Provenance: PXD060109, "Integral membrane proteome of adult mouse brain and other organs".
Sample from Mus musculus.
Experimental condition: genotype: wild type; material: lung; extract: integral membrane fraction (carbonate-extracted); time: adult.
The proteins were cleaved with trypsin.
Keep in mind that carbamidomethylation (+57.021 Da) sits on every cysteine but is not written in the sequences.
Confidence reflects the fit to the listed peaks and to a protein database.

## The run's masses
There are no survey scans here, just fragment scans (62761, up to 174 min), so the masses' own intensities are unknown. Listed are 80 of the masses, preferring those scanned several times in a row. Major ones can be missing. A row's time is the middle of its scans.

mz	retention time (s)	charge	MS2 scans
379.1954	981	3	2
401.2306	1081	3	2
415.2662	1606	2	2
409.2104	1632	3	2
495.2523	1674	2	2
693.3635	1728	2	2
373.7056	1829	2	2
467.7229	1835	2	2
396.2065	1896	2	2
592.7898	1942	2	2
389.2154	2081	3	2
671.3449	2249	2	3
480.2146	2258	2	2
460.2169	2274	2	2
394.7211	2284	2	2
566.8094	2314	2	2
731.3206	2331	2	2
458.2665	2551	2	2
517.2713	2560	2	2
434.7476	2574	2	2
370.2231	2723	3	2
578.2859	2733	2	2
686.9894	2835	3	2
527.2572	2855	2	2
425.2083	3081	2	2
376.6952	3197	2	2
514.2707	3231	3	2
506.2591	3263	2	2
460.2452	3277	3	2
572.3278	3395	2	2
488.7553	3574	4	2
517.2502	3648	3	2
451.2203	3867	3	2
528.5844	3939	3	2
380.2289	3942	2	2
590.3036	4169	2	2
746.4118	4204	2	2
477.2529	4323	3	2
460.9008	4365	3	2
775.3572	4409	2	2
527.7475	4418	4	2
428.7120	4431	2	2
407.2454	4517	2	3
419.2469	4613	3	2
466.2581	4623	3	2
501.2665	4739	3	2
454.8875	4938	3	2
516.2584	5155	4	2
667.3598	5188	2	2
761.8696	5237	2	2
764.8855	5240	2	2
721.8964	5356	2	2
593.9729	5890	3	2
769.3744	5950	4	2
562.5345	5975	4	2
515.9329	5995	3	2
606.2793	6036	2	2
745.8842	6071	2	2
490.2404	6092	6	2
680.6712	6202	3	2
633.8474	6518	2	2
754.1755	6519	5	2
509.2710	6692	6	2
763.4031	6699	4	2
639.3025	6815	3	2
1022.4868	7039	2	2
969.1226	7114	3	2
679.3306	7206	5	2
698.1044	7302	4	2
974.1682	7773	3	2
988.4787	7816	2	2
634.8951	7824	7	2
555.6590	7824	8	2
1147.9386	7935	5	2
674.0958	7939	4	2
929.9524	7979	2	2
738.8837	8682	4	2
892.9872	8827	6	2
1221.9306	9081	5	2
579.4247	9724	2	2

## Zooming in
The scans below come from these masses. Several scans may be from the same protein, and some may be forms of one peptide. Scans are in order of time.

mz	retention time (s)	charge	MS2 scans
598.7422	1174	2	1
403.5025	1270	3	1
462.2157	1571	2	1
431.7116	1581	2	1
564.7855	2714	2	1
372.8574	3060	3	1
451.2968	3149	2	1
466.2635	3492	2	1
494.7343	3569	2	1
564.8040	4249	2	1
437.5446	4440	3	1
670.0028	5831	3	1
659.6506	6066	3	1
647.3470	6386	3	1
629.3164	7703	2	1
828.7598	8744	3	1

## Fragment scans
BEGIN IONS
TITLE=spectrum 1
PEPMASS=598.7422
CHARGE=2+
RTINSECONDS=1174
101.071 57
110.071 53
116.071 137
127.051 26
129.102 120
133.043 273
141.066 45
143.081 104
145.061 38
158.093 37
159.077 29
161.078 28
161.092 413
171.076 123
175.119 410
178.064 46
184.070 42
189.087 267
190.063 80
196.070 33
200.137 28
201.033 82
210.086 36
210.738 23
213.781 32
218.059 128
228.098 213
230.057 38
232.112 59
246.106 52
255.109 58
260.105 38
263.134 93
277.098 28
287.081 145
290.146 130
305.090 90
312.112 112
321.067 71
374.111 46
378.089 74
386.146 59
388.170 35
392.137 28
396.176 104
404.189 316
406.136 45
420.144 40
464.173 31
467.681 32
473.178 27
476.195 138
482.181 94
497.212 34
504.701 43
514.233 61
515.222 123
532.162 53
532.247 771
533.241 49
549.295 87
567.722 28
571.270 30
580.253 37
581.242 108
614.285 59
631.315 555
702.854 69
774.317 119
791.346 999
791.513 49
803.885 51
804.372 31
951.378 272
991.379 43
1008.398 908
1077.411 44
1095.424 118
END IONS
Peak identities: 175.119 -> y(1) +R; 290.146 -> y(2) +D; 404.189 -> y(3) +N; 532.247 -> y(4) +Q; 631.315 -> y(5) +V; 791.346 -> y(6) +C; 396.176 -> y(6)++; 951.378 -> y(7) +C; 476.195 -> y(7)++; 1008.398 -> y(8) +G; 504.701 -> y(8)++; 1095.424 -> y(9) +S; 189.087 -> b(2) +TS; 246.106 -> b(3) +G; 406.136 -> b(4) +C; 158.093 -> y(1)-NH3; 514.233 -> y(4)-H2O; 515.222 -> y(4)-NH3; 614.285 -> y(5)-NH3; 774.317 -> y(6)-NH3; 467.681 -> y(7)-NH3++; 991.379 -> y(8)-NH3; 1077.411 -> y(9)-H2O; 171.076 -> b(2)-H2O; 228.098 -> b(3)-H2O; 161.092 -> a(2); 127.051 -> internal-SG-H2O; 145.061 -> internal-SG; 190.063 -> internal-GC-CO; 218.059 -> internal-GC; 232.112 -> internal-CV-CO; 260.105 -> internal-CV; 287.081 -> internal-SGC-H2O; 305.090 -> internal-SGC; 321.067 -> internal-CC; 378.089 -> internal-GCC; 101.071 -> immonium Q; 133.043 -> immonium C(cam)
Proposed peptide: TSGCCVQNDR (confidence 99%)

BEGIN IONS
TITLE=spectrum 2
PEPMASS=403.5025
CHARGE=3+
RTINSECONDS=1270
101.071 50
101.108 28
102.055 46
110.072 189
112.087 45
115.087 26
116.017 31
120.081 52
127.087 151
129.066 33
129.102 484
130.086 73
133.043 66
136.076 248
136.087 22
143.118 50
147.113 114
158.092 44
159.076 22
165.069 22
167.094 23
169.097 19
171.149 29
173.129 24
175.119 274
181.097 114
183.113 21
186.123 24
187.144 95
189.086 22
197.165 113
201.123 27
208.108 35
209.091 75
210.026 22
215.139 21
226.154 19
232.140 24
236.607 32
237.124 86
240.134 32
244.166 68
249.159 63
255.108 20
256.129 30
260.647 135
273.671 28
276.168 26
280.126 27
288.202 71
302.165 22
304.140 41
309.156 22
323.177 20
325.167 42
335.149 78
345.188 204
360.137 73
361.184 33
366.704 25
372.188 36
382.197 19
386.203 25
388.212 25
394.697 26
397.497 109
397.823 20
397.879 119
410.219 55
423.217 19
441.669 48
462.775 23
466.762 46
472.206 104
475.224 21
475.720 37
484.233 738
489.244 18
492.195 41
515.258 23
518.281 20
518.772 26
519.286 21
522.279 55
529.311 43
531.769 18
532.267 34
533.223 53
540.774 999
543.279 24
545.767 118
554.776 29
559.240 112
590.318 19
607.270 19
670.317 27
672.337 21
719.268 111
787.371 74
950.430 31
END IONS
Peak identities: 175.119 -> y(1) +R; 335.149 -> y(2) +C; 472.206 -> y(3) +H; 236.607 -> y(3)++; 559.240 -> y(4) +S; 280.126 -> y(4)++; 719.268 -> y(5) +C; 360.137 -> y(5)++; 441.669 -> y(6)++ +Y; 492.195 -> y(7)++ +T; 158.092 -> y(1)-NH3; 208.108 -> b(2)-H2O; 209.091 -> b(2)-NH3; 309.156 -> b(3)-H2O; 101.071 -> a(1); 397.497 -> parent-H2O+++; 397.823 -> parent-NH3+++; 110.072 -> immonium H; 112.087 -> immonium R-NH3; 133.043 -> immonium C(cam); 136.076 -> immonium Y
Proposed peptide: QPTYCSHCR (confidence 99%)

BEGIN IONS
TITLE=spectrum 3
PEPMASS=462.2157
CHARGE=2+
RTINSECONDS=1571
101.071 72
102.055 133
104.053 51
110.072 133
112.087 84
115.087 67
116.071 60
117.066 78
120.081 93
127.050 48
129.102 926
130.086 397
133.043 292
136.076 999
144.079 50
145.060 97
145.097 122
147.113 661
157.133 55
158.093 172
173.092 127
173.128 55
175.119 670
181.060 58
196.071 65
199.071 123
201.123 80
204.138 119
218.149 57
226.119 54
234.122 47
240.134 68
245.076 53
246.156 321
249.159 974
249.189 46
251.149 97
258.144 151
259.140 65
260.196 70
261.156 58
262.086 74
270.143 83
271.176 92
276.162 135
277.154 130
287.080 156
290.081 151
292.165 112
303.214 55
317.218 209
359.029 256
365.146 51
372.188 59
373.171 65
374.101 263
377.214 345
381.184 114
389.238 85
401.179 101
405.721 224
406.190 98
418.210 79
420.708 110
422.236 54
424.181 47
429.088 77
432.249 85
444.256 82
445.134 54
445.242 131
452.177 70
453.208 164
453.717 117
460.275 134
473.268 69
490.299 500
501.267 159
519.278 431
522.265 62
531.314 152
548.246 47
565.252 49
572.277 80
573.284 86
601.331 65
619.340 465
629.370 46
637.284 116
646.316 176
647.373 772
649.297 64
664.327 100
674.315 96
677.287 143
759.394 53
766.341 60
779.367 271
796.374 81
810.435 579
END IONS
Peak identities: 175.119 -> y(1) +R; 276.162 -> y(2) +T; 377.214 -> y(3) +T; 490.299 -> y(4) +I; 619.340 -> y(5) +E; 779.367 -> y(6) +C; 145.060 -> b(2) +GS; 158.093 -> y(1)-NH3; 259.140 -> y(2)-NH3; 473.268 -> y(4)-NH3; 601.331 -> y(5)-H2O; 381.184 -> y(6)-H2O++; 127.050 -> b(2)-H2O; 287.080 -> b(3)-H2O; 117.066 -> a(2); 453.208 -> parent-H2O++; 102.055 -> immonium E; 112.087 -> immonium R-NH3; 133.043 -> immonium C(cam)
Proposed peptide: GSCEITTR (confidence 99%)

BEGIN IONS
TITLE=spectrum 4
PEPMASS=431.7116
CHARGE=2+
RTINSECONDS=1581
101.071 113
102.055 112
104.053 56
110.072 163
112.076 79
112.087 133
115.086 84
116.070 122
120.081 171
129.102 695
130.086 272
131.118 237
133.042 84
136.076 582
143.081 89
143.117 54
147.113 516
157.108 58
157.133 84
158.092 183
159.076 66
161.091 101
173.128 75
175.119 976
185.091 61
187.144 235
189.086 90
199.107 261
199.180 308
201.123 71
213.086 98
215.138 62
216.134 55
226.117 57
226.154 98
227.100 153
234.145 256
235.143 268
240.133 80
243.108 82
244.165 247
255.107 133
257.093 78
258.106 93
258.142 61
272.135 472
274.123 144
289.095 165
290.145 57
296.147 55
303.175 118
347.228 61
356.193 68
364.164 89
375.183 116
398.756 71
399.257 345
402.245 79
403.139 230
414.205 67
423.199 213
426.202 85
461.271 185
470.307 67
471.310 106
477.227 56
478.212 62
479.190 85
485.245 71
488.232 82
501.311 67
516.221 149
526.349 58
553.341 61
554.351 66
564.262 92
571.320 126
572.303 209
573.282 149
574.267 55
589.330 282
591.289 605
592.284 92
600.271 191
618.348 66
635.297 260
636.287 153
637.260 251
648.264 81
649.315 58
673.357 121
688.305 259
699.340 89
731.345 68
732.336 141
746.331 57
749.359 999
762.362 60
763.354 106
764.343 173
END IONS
Peak identities: 175.119 -> y(1) +R; 290.145 -> y(2) +D; 591.289 -> y(5) +PGF; 296.147 -> y(5)++; 272.135 -> b(2) +RD; 573.282 -> b(5) +PGF; 688.305 -> b(6) +D; 157.108 -> y(1)-H2O; 158.092 -> y(1)-NH3; 574.267 -> y(5)-NH3; 255.107 -> b(2)-NH3; 423.199 -> parent-NH3++; 112.087 -> immonium R-NH3; 120.081 -> immonium F
Proposed peptide: RDPGFDR (confidence 95%)
Apparently also in the isolation window: ICQNLSK, 2+, precursor 431.73. Ions: 147.113 -> y(1); 234.145 -> y(2); 274.123 -> b(2); 347.228 -> y(3); 461.271 -> y(4); 516.221 -> b(4); 589.330 -> y(5); 749.359 -> y(6)

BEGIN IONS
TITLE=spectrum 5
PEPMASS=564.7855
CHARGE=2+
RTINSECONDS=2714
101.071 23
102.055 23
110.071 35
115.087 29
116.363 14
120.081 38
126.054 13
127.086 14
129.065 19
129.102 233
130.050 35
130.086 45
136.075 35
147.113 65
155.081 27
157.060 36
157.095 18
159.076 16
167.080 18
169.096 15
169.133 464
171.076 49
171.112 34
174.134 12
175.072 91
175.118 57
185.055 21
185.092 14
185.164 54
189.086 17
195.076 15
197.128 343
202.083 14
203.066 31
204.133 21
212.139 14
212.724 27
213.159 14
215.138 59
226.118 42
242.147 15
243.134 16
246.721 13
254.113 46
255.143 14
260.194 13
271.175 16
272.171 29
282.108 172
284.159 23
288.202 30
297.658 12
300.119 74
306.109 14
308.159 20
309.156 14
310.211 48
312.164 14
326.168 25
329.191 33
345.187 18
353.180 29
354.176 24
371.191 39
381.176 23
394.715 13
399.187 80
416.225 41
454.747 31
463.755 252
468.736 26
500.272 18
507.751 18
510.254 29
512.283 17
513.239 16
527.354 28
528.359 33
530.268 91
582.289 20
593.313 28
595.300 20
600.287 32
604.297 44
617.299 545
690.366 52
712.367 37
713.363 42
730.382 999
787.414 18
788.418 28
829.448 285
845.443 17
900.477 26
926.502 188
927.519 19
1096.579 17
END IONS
Peak identities: 175.118 -> y(1) +R; 272.171 -> y(2) +P; 329.191 -> y(3) +G; 416.225 -> y(4) +S; 530.268 -> y(5) +N; 617.299 -> y(6) +S; 309.156 -> y(6)++; 730.382 -> y(7) +L; 829.448 -> y(8) +V; 926.502 -> y(9) +P; 463.755 -> y(9)++; 203.066 -> b(2) +DS; 300.119 -> b(3) +P; 399.187 -> b(4) +V; 255.143 -> y(2)-NH3; 312.164 -> y(3)-NH3; 513.239 -> y(5)-NH3; 712.367 -> y(7)-H2O; 713.363 -> y(7)-NH3; 454.747 -> y(9)-H2O++; 185.055 -> b(2)-H2O; 282.108 -> b(3)-H2O; 381.176 -> b(4)-H2O; 175.072 -> a(2); 371.191 -> a(4); 127.086 -> internal-GP-CO; 155.081 -> internal-GP; 157.095 -> internal-SP-CO; 167.080 -> internal-SP-H2O; 169.133 -> internal-PV-CO; 185.092 -> internal-SP; 185.164 -> internal-VL-CO; 197.128 -> internal-PV; 202.083 -> internal-SN; 213.159 -> internal-VL; 284.159 -> internal-SPV; 310.211 -> internal-PVL
Proposed peptide: DSPVLSNSGPR (confidence 99%)

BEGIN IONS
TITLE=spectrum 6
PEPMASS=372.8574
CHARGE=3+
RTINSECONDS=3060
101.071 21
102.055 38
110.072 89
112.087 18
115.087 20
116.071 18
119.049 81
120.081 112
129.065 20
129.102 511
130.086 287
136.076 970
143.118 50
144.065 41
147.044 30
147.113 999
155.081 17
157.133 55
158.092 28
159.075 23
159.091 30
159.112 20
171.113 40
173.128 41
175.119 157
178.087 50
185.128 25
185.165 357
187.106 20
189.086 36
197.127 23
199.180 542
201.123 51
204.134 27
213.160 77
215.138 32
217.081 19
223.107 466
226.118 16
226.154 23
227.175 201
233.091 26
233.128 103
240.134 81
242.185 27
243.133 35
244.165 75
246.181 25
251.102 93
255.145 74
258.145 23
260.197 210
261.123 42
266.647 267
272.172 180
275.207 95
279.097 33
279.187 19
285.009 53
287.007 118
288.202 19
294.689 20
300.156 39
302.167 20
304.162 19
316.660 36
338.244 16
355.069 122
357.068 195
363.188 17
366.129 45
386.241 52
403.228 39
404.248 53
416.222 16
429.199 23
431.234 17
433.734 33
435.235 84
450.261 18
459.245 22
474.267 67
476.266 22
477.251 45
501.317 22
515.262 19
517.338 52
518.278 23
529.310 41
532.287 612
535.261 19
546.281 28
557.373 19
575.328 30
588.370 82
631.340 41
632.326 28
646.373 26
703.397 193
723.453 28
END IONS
Peak identities: 147.113 -> y(1) +K; 275.207 -> y(2) +K; 404.248 -> y(3) +E; 517.338 -> y(4) +L; 588.370 -> y(5) +A; 294.689 -> y(5)++; 703.397 -> y(6) +D; 433.734 -> y(7)++ +Y; 477.251 -> y(8)++ +S; 251.102 -> b(2) +YS; 129.102 -> y(1)-H2O; 130.086 -> y(1)-NH3; 386.241 -> y(3)-H2O; 233.091 -> b(2)-H2O; 223.107 -> a(2); 300.156 -> internal-DAL; 366.129 -> internal-SYD; 429.199 -> internal-DALE; 102.055 -> immonium E; 136.076 -> immonium Y
Proposed peptide: YSYDALEKK (confidence 99%)

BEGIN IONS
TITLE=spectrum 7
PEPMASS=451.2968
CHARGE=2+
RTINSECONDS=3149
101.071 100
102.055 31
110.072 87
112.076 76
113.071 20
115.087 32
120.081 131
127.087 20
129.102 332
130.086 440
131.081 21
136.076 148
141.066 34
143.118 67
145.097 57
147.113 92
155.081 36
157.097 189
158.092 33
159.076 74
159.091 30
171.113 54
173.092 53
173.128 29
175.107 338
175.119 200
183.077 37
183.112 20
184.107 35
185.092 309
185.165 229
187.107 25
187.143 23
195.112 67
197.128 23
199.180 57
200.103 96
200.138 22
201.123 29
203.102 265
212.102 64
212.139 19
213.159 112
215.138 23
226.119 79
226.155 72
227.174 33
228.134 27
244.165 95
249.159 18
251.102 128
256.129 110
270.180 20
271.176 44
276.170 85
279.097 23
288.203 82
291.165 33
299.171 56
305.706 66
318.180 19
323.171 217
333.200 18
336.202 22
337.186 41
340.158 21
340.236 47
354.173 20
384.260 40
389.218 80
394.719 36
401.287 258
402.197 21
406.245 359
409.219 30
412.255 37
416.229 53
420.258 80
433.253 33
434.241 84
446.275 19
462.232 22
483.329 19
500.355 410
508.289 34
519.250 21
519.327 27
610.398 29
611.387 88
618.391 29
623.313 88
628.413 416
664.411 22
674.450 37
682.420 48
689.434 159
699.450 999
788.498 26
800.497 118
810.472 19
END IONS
Peak identities: 147.113 -> y(1) +K; 244.165 -> y(2) +P; 519.327 -> y(4) +FK; 618.391 -> y(5) +V; 689.434 -> y(6) +A; 788.498 -> y(7) +V; 213.159 -> b(2) +IV; 129.102 -> y(1)-H2O; 130.086 -> y(1)-NH3; 226.155 -> y(2)-H2O; 185.165 -> a(2); 120.081 -> immonium F
Proposed peptide: IVAVFKPK (confidence 90%)

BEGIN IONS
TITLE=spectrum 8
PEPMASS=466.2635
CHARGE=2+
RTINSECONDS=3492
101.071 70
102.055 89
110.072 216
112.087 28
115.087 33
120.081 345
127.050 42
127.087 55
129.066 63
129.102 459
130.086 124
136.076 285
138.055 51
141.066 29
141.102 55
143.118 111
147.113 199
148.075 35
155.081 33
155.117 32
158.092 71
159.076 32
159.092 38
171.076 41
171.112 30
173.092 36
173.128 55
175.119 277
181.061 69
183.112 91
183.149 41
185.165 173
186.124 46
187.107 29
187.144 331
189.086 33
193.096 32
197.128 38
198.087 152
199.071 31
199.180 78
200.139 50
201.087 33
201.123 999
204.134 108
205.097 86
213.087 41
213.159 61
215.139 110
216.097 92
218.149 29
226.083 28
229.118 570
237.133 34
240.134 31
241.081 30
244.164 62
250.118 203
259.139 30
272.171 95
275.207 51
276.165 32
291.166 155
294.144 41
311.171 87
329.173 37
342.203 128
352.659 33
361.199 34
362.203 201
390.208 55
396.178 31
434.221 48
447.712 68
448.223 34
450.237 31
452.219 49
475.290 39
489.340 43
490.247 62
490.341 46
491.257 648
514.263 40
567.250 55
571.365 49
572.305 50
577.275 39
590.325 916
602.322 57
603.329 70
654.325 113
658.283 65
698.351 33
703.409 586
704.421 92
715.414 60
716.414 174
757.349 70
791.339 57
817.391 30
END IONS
Peak identities: 175.119 -> y(1) +R; 276.165 -> y(2) +T; 390.208 -> y(3) +N; 491.257 -> y(4) +T; 590.325 -> y(5) +V; 703.409 -> y(6) +L; 229.118 -> b(2) +DL; 342.203 -> b(3) +L; 158.092 -> y(1)-NH3; 259.139 -> y(2)-NH3; 201.123 -> a(2); 112.087 -> immonium R-NH3
Proposed peptide: DLLVTNTR (confidence 99%)

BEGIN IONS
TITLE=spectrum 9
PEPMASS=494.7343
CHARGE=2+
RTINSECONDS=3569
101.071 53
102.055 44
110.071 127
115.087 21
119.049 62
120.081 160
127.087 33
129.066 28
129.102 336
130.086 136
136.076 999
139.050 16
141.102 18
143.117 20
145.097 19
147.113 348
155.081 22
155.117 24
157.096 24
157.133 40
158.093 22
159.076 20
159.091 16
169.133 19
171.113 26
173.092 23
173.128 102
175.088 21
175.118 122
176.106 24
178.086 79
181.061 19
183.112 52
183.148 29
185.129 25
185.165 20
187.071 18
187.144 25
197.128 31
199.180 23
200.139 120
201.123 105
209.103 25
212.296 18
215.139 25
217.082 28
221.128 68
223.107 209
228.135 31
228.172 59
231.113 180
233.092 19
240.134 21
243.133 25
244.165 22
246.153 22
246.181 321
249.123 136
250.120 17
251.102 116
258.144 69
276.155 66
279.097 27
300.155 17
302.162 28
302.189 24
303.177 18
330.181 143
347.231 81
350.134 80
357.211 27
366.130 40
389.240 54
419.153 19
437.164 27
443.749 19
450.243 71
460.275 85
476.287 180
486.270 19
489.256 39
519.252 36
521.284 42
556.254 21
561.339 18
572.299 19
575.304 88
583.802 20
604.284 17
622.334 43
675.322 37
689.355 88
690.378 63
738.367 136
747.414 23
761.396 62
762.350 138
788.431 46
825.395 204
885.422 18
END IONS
Against scan 6, the neutral mass is about 128.10 Da lighter. Recurring here: that scan's b(2) and y(1). Moved by the same mass: that scan's y(3) to 276.155 (y(2) here), y(4) to 389.240 (y(3) here), y(5) to 460.275 (y(4) here), y(6) to 575.304 (y(5) here).
Peak identities: 147.113 -> y(1) +K; 276.155 -> y(2) +E; 389.240 -> y(3) +L; 460.275 -> y(4) +A; 575.304 -> y(5) +D; 738.367 -> y(6) +Y; 825.395 -> y(7) +S; 251.102 -> b(2) +YS; 129.102 -> y(1)-H2O; 130.086 -> y(1)-NH3; 258.144 -> y(2)-H2O; 233.092 -> b(2)-H2O; 223.107 -> a(2); 300.155 -> internal-DAL; 350.134 -> internal-YDA; 366.130 -> internal-SYD; 437.164 -> internal-SYDA; 102.055 -> immonium E; 136.076 -> immonium Y
Proposed peptide: YSYDALEK (confidence 99%)

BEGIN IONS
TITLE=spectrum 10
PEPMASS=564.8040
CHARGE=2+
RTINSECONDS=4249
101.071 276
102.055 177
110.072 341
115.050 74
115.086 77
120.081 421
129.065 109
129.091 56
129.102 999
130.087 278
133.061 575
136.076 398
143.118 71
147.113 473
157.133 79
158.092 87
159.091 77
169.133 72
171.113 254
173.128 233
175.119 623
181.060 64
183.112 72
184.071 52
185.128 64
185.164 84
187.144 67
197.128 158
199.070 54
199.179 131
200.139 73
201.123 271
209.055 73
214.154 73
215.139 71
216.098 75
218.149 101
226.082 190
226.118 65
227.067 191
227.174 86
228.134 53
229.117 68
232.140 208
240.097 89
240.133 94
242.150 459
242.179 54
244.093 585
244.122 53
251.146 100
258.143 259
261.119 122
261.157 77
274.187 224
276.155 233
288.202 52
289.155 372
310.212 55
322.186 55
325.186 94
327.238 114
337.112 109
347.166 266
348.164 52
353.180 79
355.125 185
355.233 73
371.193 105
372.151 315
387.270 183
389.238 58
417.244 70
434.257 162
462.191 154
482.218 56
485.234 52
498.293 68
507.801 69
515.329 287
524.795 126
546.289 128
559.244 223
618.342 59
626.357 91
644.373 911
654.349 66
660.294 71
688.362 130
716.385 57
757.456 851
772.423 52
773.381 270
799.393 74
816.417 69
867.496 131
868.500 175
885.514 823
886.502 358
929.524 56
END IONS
Peak identities: 175.119 -> y(1) +R; 274.187 -> y(2) +V; 387.270 -> y(3) +L; 515.329 -> y(4) +Q; 644.373 -> y(5) +E; 757.456 -> y(6) +I; 885.514 -> y(7) +Q; 244.093 -> b(2) +DQ; 372.151 -> b(3) +Q; 485.234 -> b(4) +I; 158.092 -> y(1)-NH3; 626.357 -> y(5)-H2O; 867.496 -> y(7)-H2O; 434.257 -> y(7)-H2O++; 226.082 -> b(2)-H2O; 227.067 -> b(2)-NH3; 355.125 -> b(3)-NH3; 216.098 -> a(2); 353.180 -> internal-QIE-H2O; 371.193 -> internal-QIE; 101.071 -> immonium Q; 102.055 -> immonium E
Proposed peptide: DQQIEQLVR (confidence 99%)

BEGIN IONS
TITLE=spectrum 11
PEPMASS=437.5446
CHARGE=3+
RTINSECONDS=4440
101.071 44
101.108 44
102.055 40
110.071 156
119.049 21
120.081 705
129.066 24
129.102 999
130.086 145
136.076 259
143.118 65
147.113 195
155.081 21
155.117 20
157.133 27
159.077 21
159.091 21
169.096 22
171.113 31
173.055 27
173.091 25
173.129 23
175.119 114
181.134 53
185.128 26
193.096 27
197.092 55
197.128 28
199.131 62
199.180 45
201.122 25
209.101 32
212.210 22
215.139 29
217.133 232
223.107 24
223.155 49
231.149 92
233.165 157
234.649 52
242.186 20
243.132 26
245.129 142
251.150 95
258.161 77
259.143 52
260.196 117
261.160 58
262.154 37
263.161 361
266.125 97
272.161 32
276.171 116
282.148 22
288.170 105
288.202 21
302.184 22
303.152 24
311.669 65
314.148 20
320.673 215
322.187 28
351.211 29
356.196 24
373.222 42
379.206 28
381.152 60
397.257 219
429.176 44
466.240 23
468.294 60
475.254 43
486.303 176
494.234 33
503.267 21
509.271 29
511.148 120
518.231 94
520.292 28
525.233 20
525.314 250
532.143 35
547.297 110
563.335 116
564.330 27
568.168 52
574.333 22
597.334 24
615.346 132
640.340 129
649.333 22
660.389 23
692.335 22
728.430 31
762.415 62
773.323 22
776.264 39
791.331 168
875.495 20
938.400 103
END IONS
Peak identities: none made
Proposed peptide: unknown

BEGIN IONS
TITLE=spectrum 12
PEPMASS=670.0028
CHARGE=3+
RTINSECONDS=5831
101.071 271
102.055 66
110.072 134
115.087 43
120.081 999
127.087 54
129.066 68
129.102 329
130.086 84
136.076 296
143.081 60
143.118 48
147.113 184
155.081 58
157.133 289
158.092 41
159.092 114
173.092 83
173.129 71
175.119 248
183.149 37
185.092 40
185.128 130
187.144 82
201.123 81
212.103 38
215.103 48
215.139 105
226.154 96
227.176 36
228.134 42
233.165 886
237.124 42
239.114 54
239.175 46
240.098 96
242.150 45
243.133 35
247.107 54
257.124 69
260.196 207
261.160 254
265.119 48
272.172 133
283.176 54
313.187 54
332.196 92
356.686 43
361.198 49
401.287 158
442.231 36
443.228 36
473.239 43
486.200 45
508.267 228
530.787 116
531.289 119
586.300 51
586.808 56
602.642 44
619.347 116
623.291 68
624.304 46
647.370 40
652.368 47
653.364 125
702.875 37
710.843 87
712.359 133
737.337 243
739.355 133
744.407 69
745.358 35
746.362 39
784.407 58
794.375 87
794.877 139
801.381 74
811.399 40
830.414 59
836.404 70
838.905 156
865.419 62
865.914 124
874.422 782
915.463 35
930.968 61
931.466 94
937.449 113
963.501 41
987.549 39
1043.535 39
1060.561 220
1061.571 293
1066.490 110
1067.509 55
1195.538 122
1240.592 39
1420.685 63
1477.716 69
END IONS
Peak identities: 175.119 -> y(1) +R; 361.198 -> y(2) +W; 508.267 -> y(3) +F; 623.291 -> y(4) +D; 737.337 -> y(5) +N; 836.404 -> y(6) +V; 937.449 -> y(7) +T; 1066.490 -> y(8) +E; 1195.538 -> y(9) +E; 1420.685 -> y(11) +PK; 710.843 -> y(11)++; 1477.716 -> y(12) +G; 739.355 -> y(12)++; 838.905 -> y(14)++ +AQ; 874.422 -> y(15)++ +A; 930.968 -> y(16)++ +I; 261.160 -> b(2) +FI; 332.196 -> b(3) +A; 531.289 -> b(5) +AQ; 158.092 -> y(1)-NH3; 794.375 -> y(13)-H2O++; 794.877 -> y(13)-NH3++; 865.419 -> y(15)-H2O++; 865.914 -> y(15)-NH3++; 233.165 -> a(2); 115.087 -> internal-AA-CO; 127.087 -> internal-GP-CO; 143.081 -> internal-AA; 155.081 -> internal-GP; 157.133 -> internal-IA-CO; 173.129 -> internal-TV-CO; 185.128 -> internal-IA; 201.123 -> internal-TV; 226.154 -> internal-PK; 257.124 -> internal-AQG; 283.176 -> internal-GPK; 101.071 -> immonium Q; 102.055 -> immonium E; 120.081 -> immonium F; 159.092 -> immonium W; 931.466 -> y(16)++ isotope
Proposed peptide: FIAAQGPKEETVNDFWR (confidence 99%)

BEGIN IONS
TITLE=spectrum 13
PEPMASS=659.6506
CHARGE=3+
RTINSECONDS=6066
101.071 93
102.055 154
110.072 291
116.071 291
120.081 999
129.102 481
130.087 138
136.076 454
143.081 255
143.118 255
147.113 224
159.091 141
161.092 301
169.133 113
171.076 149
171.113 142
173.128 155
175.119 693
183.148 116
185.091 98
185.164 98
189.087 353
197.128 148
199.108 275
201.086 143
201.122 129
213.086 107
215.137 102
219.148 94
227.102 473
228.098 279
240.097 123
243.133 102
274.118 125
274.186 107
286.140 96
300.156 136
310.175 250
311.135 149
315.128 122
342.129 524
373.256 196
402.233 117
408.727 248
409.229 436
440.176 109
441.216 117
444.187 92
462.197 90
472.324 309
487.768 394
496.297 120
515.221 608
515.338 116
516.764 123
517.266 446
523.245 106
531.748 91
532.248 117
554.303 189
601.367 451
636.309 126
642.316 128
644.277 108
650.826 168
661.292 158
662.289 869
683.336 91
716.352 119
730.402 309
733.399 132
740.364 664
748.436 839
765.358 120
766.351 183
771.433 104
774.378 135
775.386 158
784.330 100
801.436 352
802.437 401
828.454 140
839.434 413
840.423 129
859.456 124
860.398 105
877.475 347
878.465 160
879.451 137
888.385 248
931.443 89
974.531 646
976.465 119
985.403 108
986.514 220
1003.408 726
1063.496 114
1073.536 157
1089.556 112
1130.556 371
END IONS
Peak identities: 175.119 -> y(1) +R; 274.186 -> y(2) +V; 373.256 -> y(3) +V; 472.324 -> y(4) +V; 601.367 -> y(5) +E; 748.436 -> y(6) +F; 877.475 -> y(7) +E; 974.531 -> y(8) +P; 487.768 -> y(8)++; 1089.556 -> y(9) +D; 515.221 -> b(4); 662.289 -> b(5) +F; 888.385 -> b(7) +PE; 1003.408 -> b(8) +D; 644.277 -> b(5)-H2O; 985.403 -> b(8)-H2O; 102.055 -> a(1); 342.129 -> internal-PED; 120.081 -> immonium F
Proposed peptide: ERNDFPEDPEFEVVVR (confidence 99%)
Apparently also in the isolation window: STGSFVGELMYK, 2+, precursor 659.82. Ions: 147.113 -> y(1); 189.087 -> b(2); 310.175 -> y(2); 441.216 -> y(3); 554.303 -> y(4); 740.364 -> y(6); 839.434 -> y(7); 1073.536 -> y(9); 1130.556 -> y(10)

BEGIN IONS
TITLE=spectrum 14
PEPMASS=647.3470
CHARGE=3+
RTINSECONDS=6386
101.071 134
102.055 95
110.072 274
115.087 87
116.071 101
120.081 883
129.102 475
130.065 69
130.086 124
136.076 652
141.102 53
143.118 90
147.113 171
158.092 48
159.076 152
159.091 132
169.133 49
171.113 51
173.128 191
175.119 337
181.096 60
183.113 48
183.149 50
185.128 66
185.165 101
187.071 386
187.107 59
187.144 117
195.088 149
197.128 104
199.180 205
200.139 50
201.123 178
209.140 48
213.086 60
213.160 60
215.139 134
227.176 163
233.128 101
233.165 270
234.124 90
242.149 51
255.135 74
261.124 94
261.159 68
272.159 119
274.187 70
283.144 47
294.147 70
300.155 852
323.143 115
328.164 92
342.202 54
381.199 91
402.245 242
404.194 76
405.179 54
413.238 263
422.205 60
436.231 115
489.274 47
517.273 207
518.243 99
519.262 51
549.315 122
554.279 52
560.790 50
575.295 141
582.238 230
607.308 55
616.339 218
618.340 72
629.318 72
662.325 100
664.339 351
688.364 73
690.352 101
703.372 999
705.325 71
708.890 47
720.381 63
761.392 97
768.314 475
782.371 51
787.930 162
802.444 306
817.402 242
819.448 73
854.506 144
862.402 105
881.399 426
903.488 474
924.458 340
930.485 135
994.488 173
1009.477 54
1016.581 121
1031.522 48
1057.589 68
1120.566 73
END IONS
Peak identities: 175.119 -> y(1) +R; 274.187 -> y(2) +V; 402.245 -> y(3) +Q; 517.273 -> y(4) +D; 616.339 -> y(5) +V; 703.372 -> y(6) +S; 802.444 -> y(7) +V; 903.488 -> y(8) +T; 1016.581 -> y(9) +L; 195.088 -> b(2) +GH; 323.143 -> b(3) +Q; 436.231 -> b(4) +L; 549.315 -> b(5) +L; 664.339 -> b(6) +D; 761.392 -> b(7) +P; 381.199 -> b(7)++; 924.458 -> b(8) +Y; 158.092 -> y(1)-NH3; 300.155 -> y(5)-NH3++; 1120.566 -> b(10)-H2O; 560.790 -> b(10)-H2O++; 342.202 -> internal-LLD; 101.071 -> immonium Q; 110.072 -> immonium H; 136.076 -> immonium Y
Proposed peptide: GHQLLDPYLTVSVDQVR (confidence 99%)

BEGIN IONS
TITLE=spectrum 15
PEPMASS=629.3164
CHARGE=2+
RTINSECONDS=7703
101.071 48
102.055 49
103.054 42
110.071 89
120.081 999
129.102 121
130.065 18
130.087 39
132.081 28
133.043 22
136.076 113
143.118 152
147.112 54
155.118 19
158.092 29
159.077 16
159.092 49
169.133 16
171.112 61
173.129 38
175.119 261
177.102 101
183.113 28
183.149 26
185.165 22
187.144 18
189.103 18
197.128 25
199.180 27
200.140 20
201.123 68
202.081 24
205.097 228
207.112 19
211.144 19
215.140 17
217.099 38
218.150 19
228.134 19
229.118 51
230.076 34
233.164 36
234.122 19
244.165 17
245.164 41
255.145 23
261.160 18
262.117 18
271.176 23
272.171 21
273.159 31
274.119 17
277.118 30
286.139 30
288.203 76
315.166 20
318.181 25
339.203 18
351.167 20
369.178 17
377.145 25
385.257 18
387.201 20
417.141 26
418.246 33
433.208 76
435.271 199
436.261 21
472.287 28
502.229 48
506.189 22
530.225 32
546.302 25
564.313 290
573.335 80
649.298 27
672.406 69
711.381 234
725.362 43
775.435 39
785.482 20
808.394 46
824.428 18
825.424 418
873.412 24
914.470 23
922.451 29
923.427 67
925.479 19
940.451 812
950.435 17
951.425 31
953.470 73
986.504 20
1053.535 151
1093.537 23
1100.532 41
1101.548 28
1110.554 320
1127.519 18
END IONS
Peak identities: 175.119 -> y(1) +R; 288.203 -> y(2) +I; 435.271 -> y(3) +F; 564.313 -> y(4) +E; 711.381 -> y(5) +F; 825.424 -> y(6) +N; 940.451 -> y(7) +D; 1053.535 -> y(8) +I; 1110.554 -> y(9) +G; 205.097 -> b(2) +FG; 318.181 -> b(3) +I; 433.208 -> b(4) +D; 158.092 -> y(1)-NH3; 271.176 -> y(2)-NH3; 418.246 -> y(3)-NH3; 546.302 -> y(4)-H2O; 808.394 -> y(6)-NH3; 923.427 -> y(7)-NH3; 1093.537 -> y(9)-NH3; 530.225 -> b(5)-NH3; 177.102 -> a(2); 143.118 -> internal-GI-CO; 171.112 -> internal-GI; 201.123 -> internal-ID-CO; 202.081 -> internal-DN-CO; 229.118 -> internal-ID; 230.076 -> internal-DN; 233.164 -> internal-FI-CO; 234.122 -> internal-NF-CO; 261.160 -> internal-FI; 262.117 -> internal-NF; 277.118 -> internal-FE; 286.139 -> internal-GID; 377.145 -> internal-DNF; 506.189 -> internal-DNFE; 102.055 -> immonium E; 120.081 -> immonium F
Proposed peptide: FGIDNFEFIR (confidence 99%)

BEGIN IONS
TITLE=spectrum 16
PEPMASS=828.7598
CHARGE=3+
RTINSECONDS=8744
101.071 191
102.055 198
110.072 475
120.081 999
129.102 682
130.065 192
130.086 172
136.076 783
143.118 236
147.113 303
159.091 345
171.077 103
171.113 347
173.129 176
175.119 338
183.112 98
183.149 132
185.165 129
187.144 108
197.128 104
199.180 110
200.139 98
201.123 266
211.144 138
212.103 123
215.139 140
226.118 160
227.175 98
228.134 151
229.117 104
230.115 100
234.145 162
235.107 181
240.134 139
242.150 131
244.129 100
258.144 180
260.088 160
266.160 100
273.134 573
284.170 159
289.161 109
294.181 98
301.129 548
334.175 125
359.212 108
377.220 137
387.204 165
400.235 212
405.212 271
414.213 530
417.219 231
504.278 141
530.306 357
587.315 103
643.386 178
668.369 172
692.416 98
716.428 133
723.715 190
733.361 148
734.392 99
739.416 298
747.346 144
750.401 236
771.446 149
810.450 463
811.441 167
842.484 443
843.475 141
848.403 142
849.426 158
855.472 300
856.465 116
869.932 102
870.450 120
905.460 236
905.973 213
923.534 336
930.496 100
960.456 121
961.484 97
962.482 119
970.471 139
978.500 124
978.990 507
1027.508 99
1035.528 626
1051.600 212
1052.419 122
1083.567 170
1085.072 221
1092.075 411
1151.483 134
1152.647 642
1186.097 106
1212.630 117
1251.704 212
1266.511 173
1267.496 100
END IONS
Peak identities: 175.119 -> y(1) +R; 692.416 -> y(5); 855.472 -> y(6) +Y; 1083.567 -> y(8) +DL; 1212.630 -> y(9) +E; 849.426 -> y(13)++; 905.973 -> y(14)++ +I; 1085.072 -> y(17)++ +PNF; 723.715 -> y(17)+++; 1186.097 -> y(19)++ +SD; 201.123 -> b(2) +IS; 183.112 -> b(2)-H2O; 173.129 -> a(2); 102.055 -> immonium E; 120.081 -> immonium F; 136.076 -> immonium Y
Proposed peptide: ISDPNFIKDLEEDLYELFKR (confidence 99%)

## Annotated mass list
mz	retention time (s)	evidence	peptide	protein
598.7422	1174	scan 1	TSGCCVQNDR	Rhbdf2
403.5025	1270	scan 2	QPTYCSHCR	Prkch (or a close relative)
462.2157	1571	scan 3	GSCEITTR	Rhbdf2
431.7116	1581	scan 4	RDPGFDR	Pi4k2a
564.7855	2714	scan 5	DSPVLSNSGPR	Atp13a1
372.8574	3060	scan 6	YSYDALEKK	Atp13a1
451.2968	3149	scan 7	IVAVFKPK	Pi4k2a
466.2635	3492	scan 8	DLLVTNTR	Ptpra
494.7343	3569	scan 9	YSYDALEK	Atp13a1
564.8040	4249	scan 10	DQQIEQLVR	Rhbdf2
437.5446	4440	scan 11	unassigned	-
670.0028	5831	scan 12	FIAAQGPKEETVNDFWR	Ptpra
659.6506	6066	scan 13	ERNDFPEDPEFEVVVR	Pi4k2a
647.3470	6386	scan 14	GHQLLDPYLTVSVDQVR	Prkch
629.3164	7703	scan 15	FGIDNFEFIR	Prkch
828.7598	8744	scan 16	ISDPNFIKDLEEDLYELFKR	Pi4k2a

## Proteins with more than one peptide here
- Scans 1, 3 and 10: 3 peptides of Inactive rhomboid protein 2 (Rhbdf2, Q80WQ6). These scans cover residues 452-460, 468-477 and 577-584 of its 827 residues.
- Scans 2, 14 and 15: 3 peptides of Protein kinase C eta type (Prkch, P23298). These scans cover residues 37-53, 181-189 and 350-359 of its 683 residues. 1 of the peptides could also come from a close relative.
- Scans 4, 7, 13 and 16: 4 peptides of Phosphatidylinositol 4-kinase type 2-alpha (Pi4k2a, Q2TBE6). These scans cover residues 100-115, 147-154 and 388-413 of its 479 residues.
- Scans 5, 6 and 9: 3 peptides of Endoplasmic reticulum transmembrane helix translocase (Atp13a1, Q9EPE9). These scans cover residues 176-184 and 895-905 of its 1200 residues.
- Scans 8 and 12: 2 peptides of Receptor-type tyrosine-protein phosphatase alpha (Ptpra, P18052). These scans cover residues 337-353 and 702-709 of its 829 residues.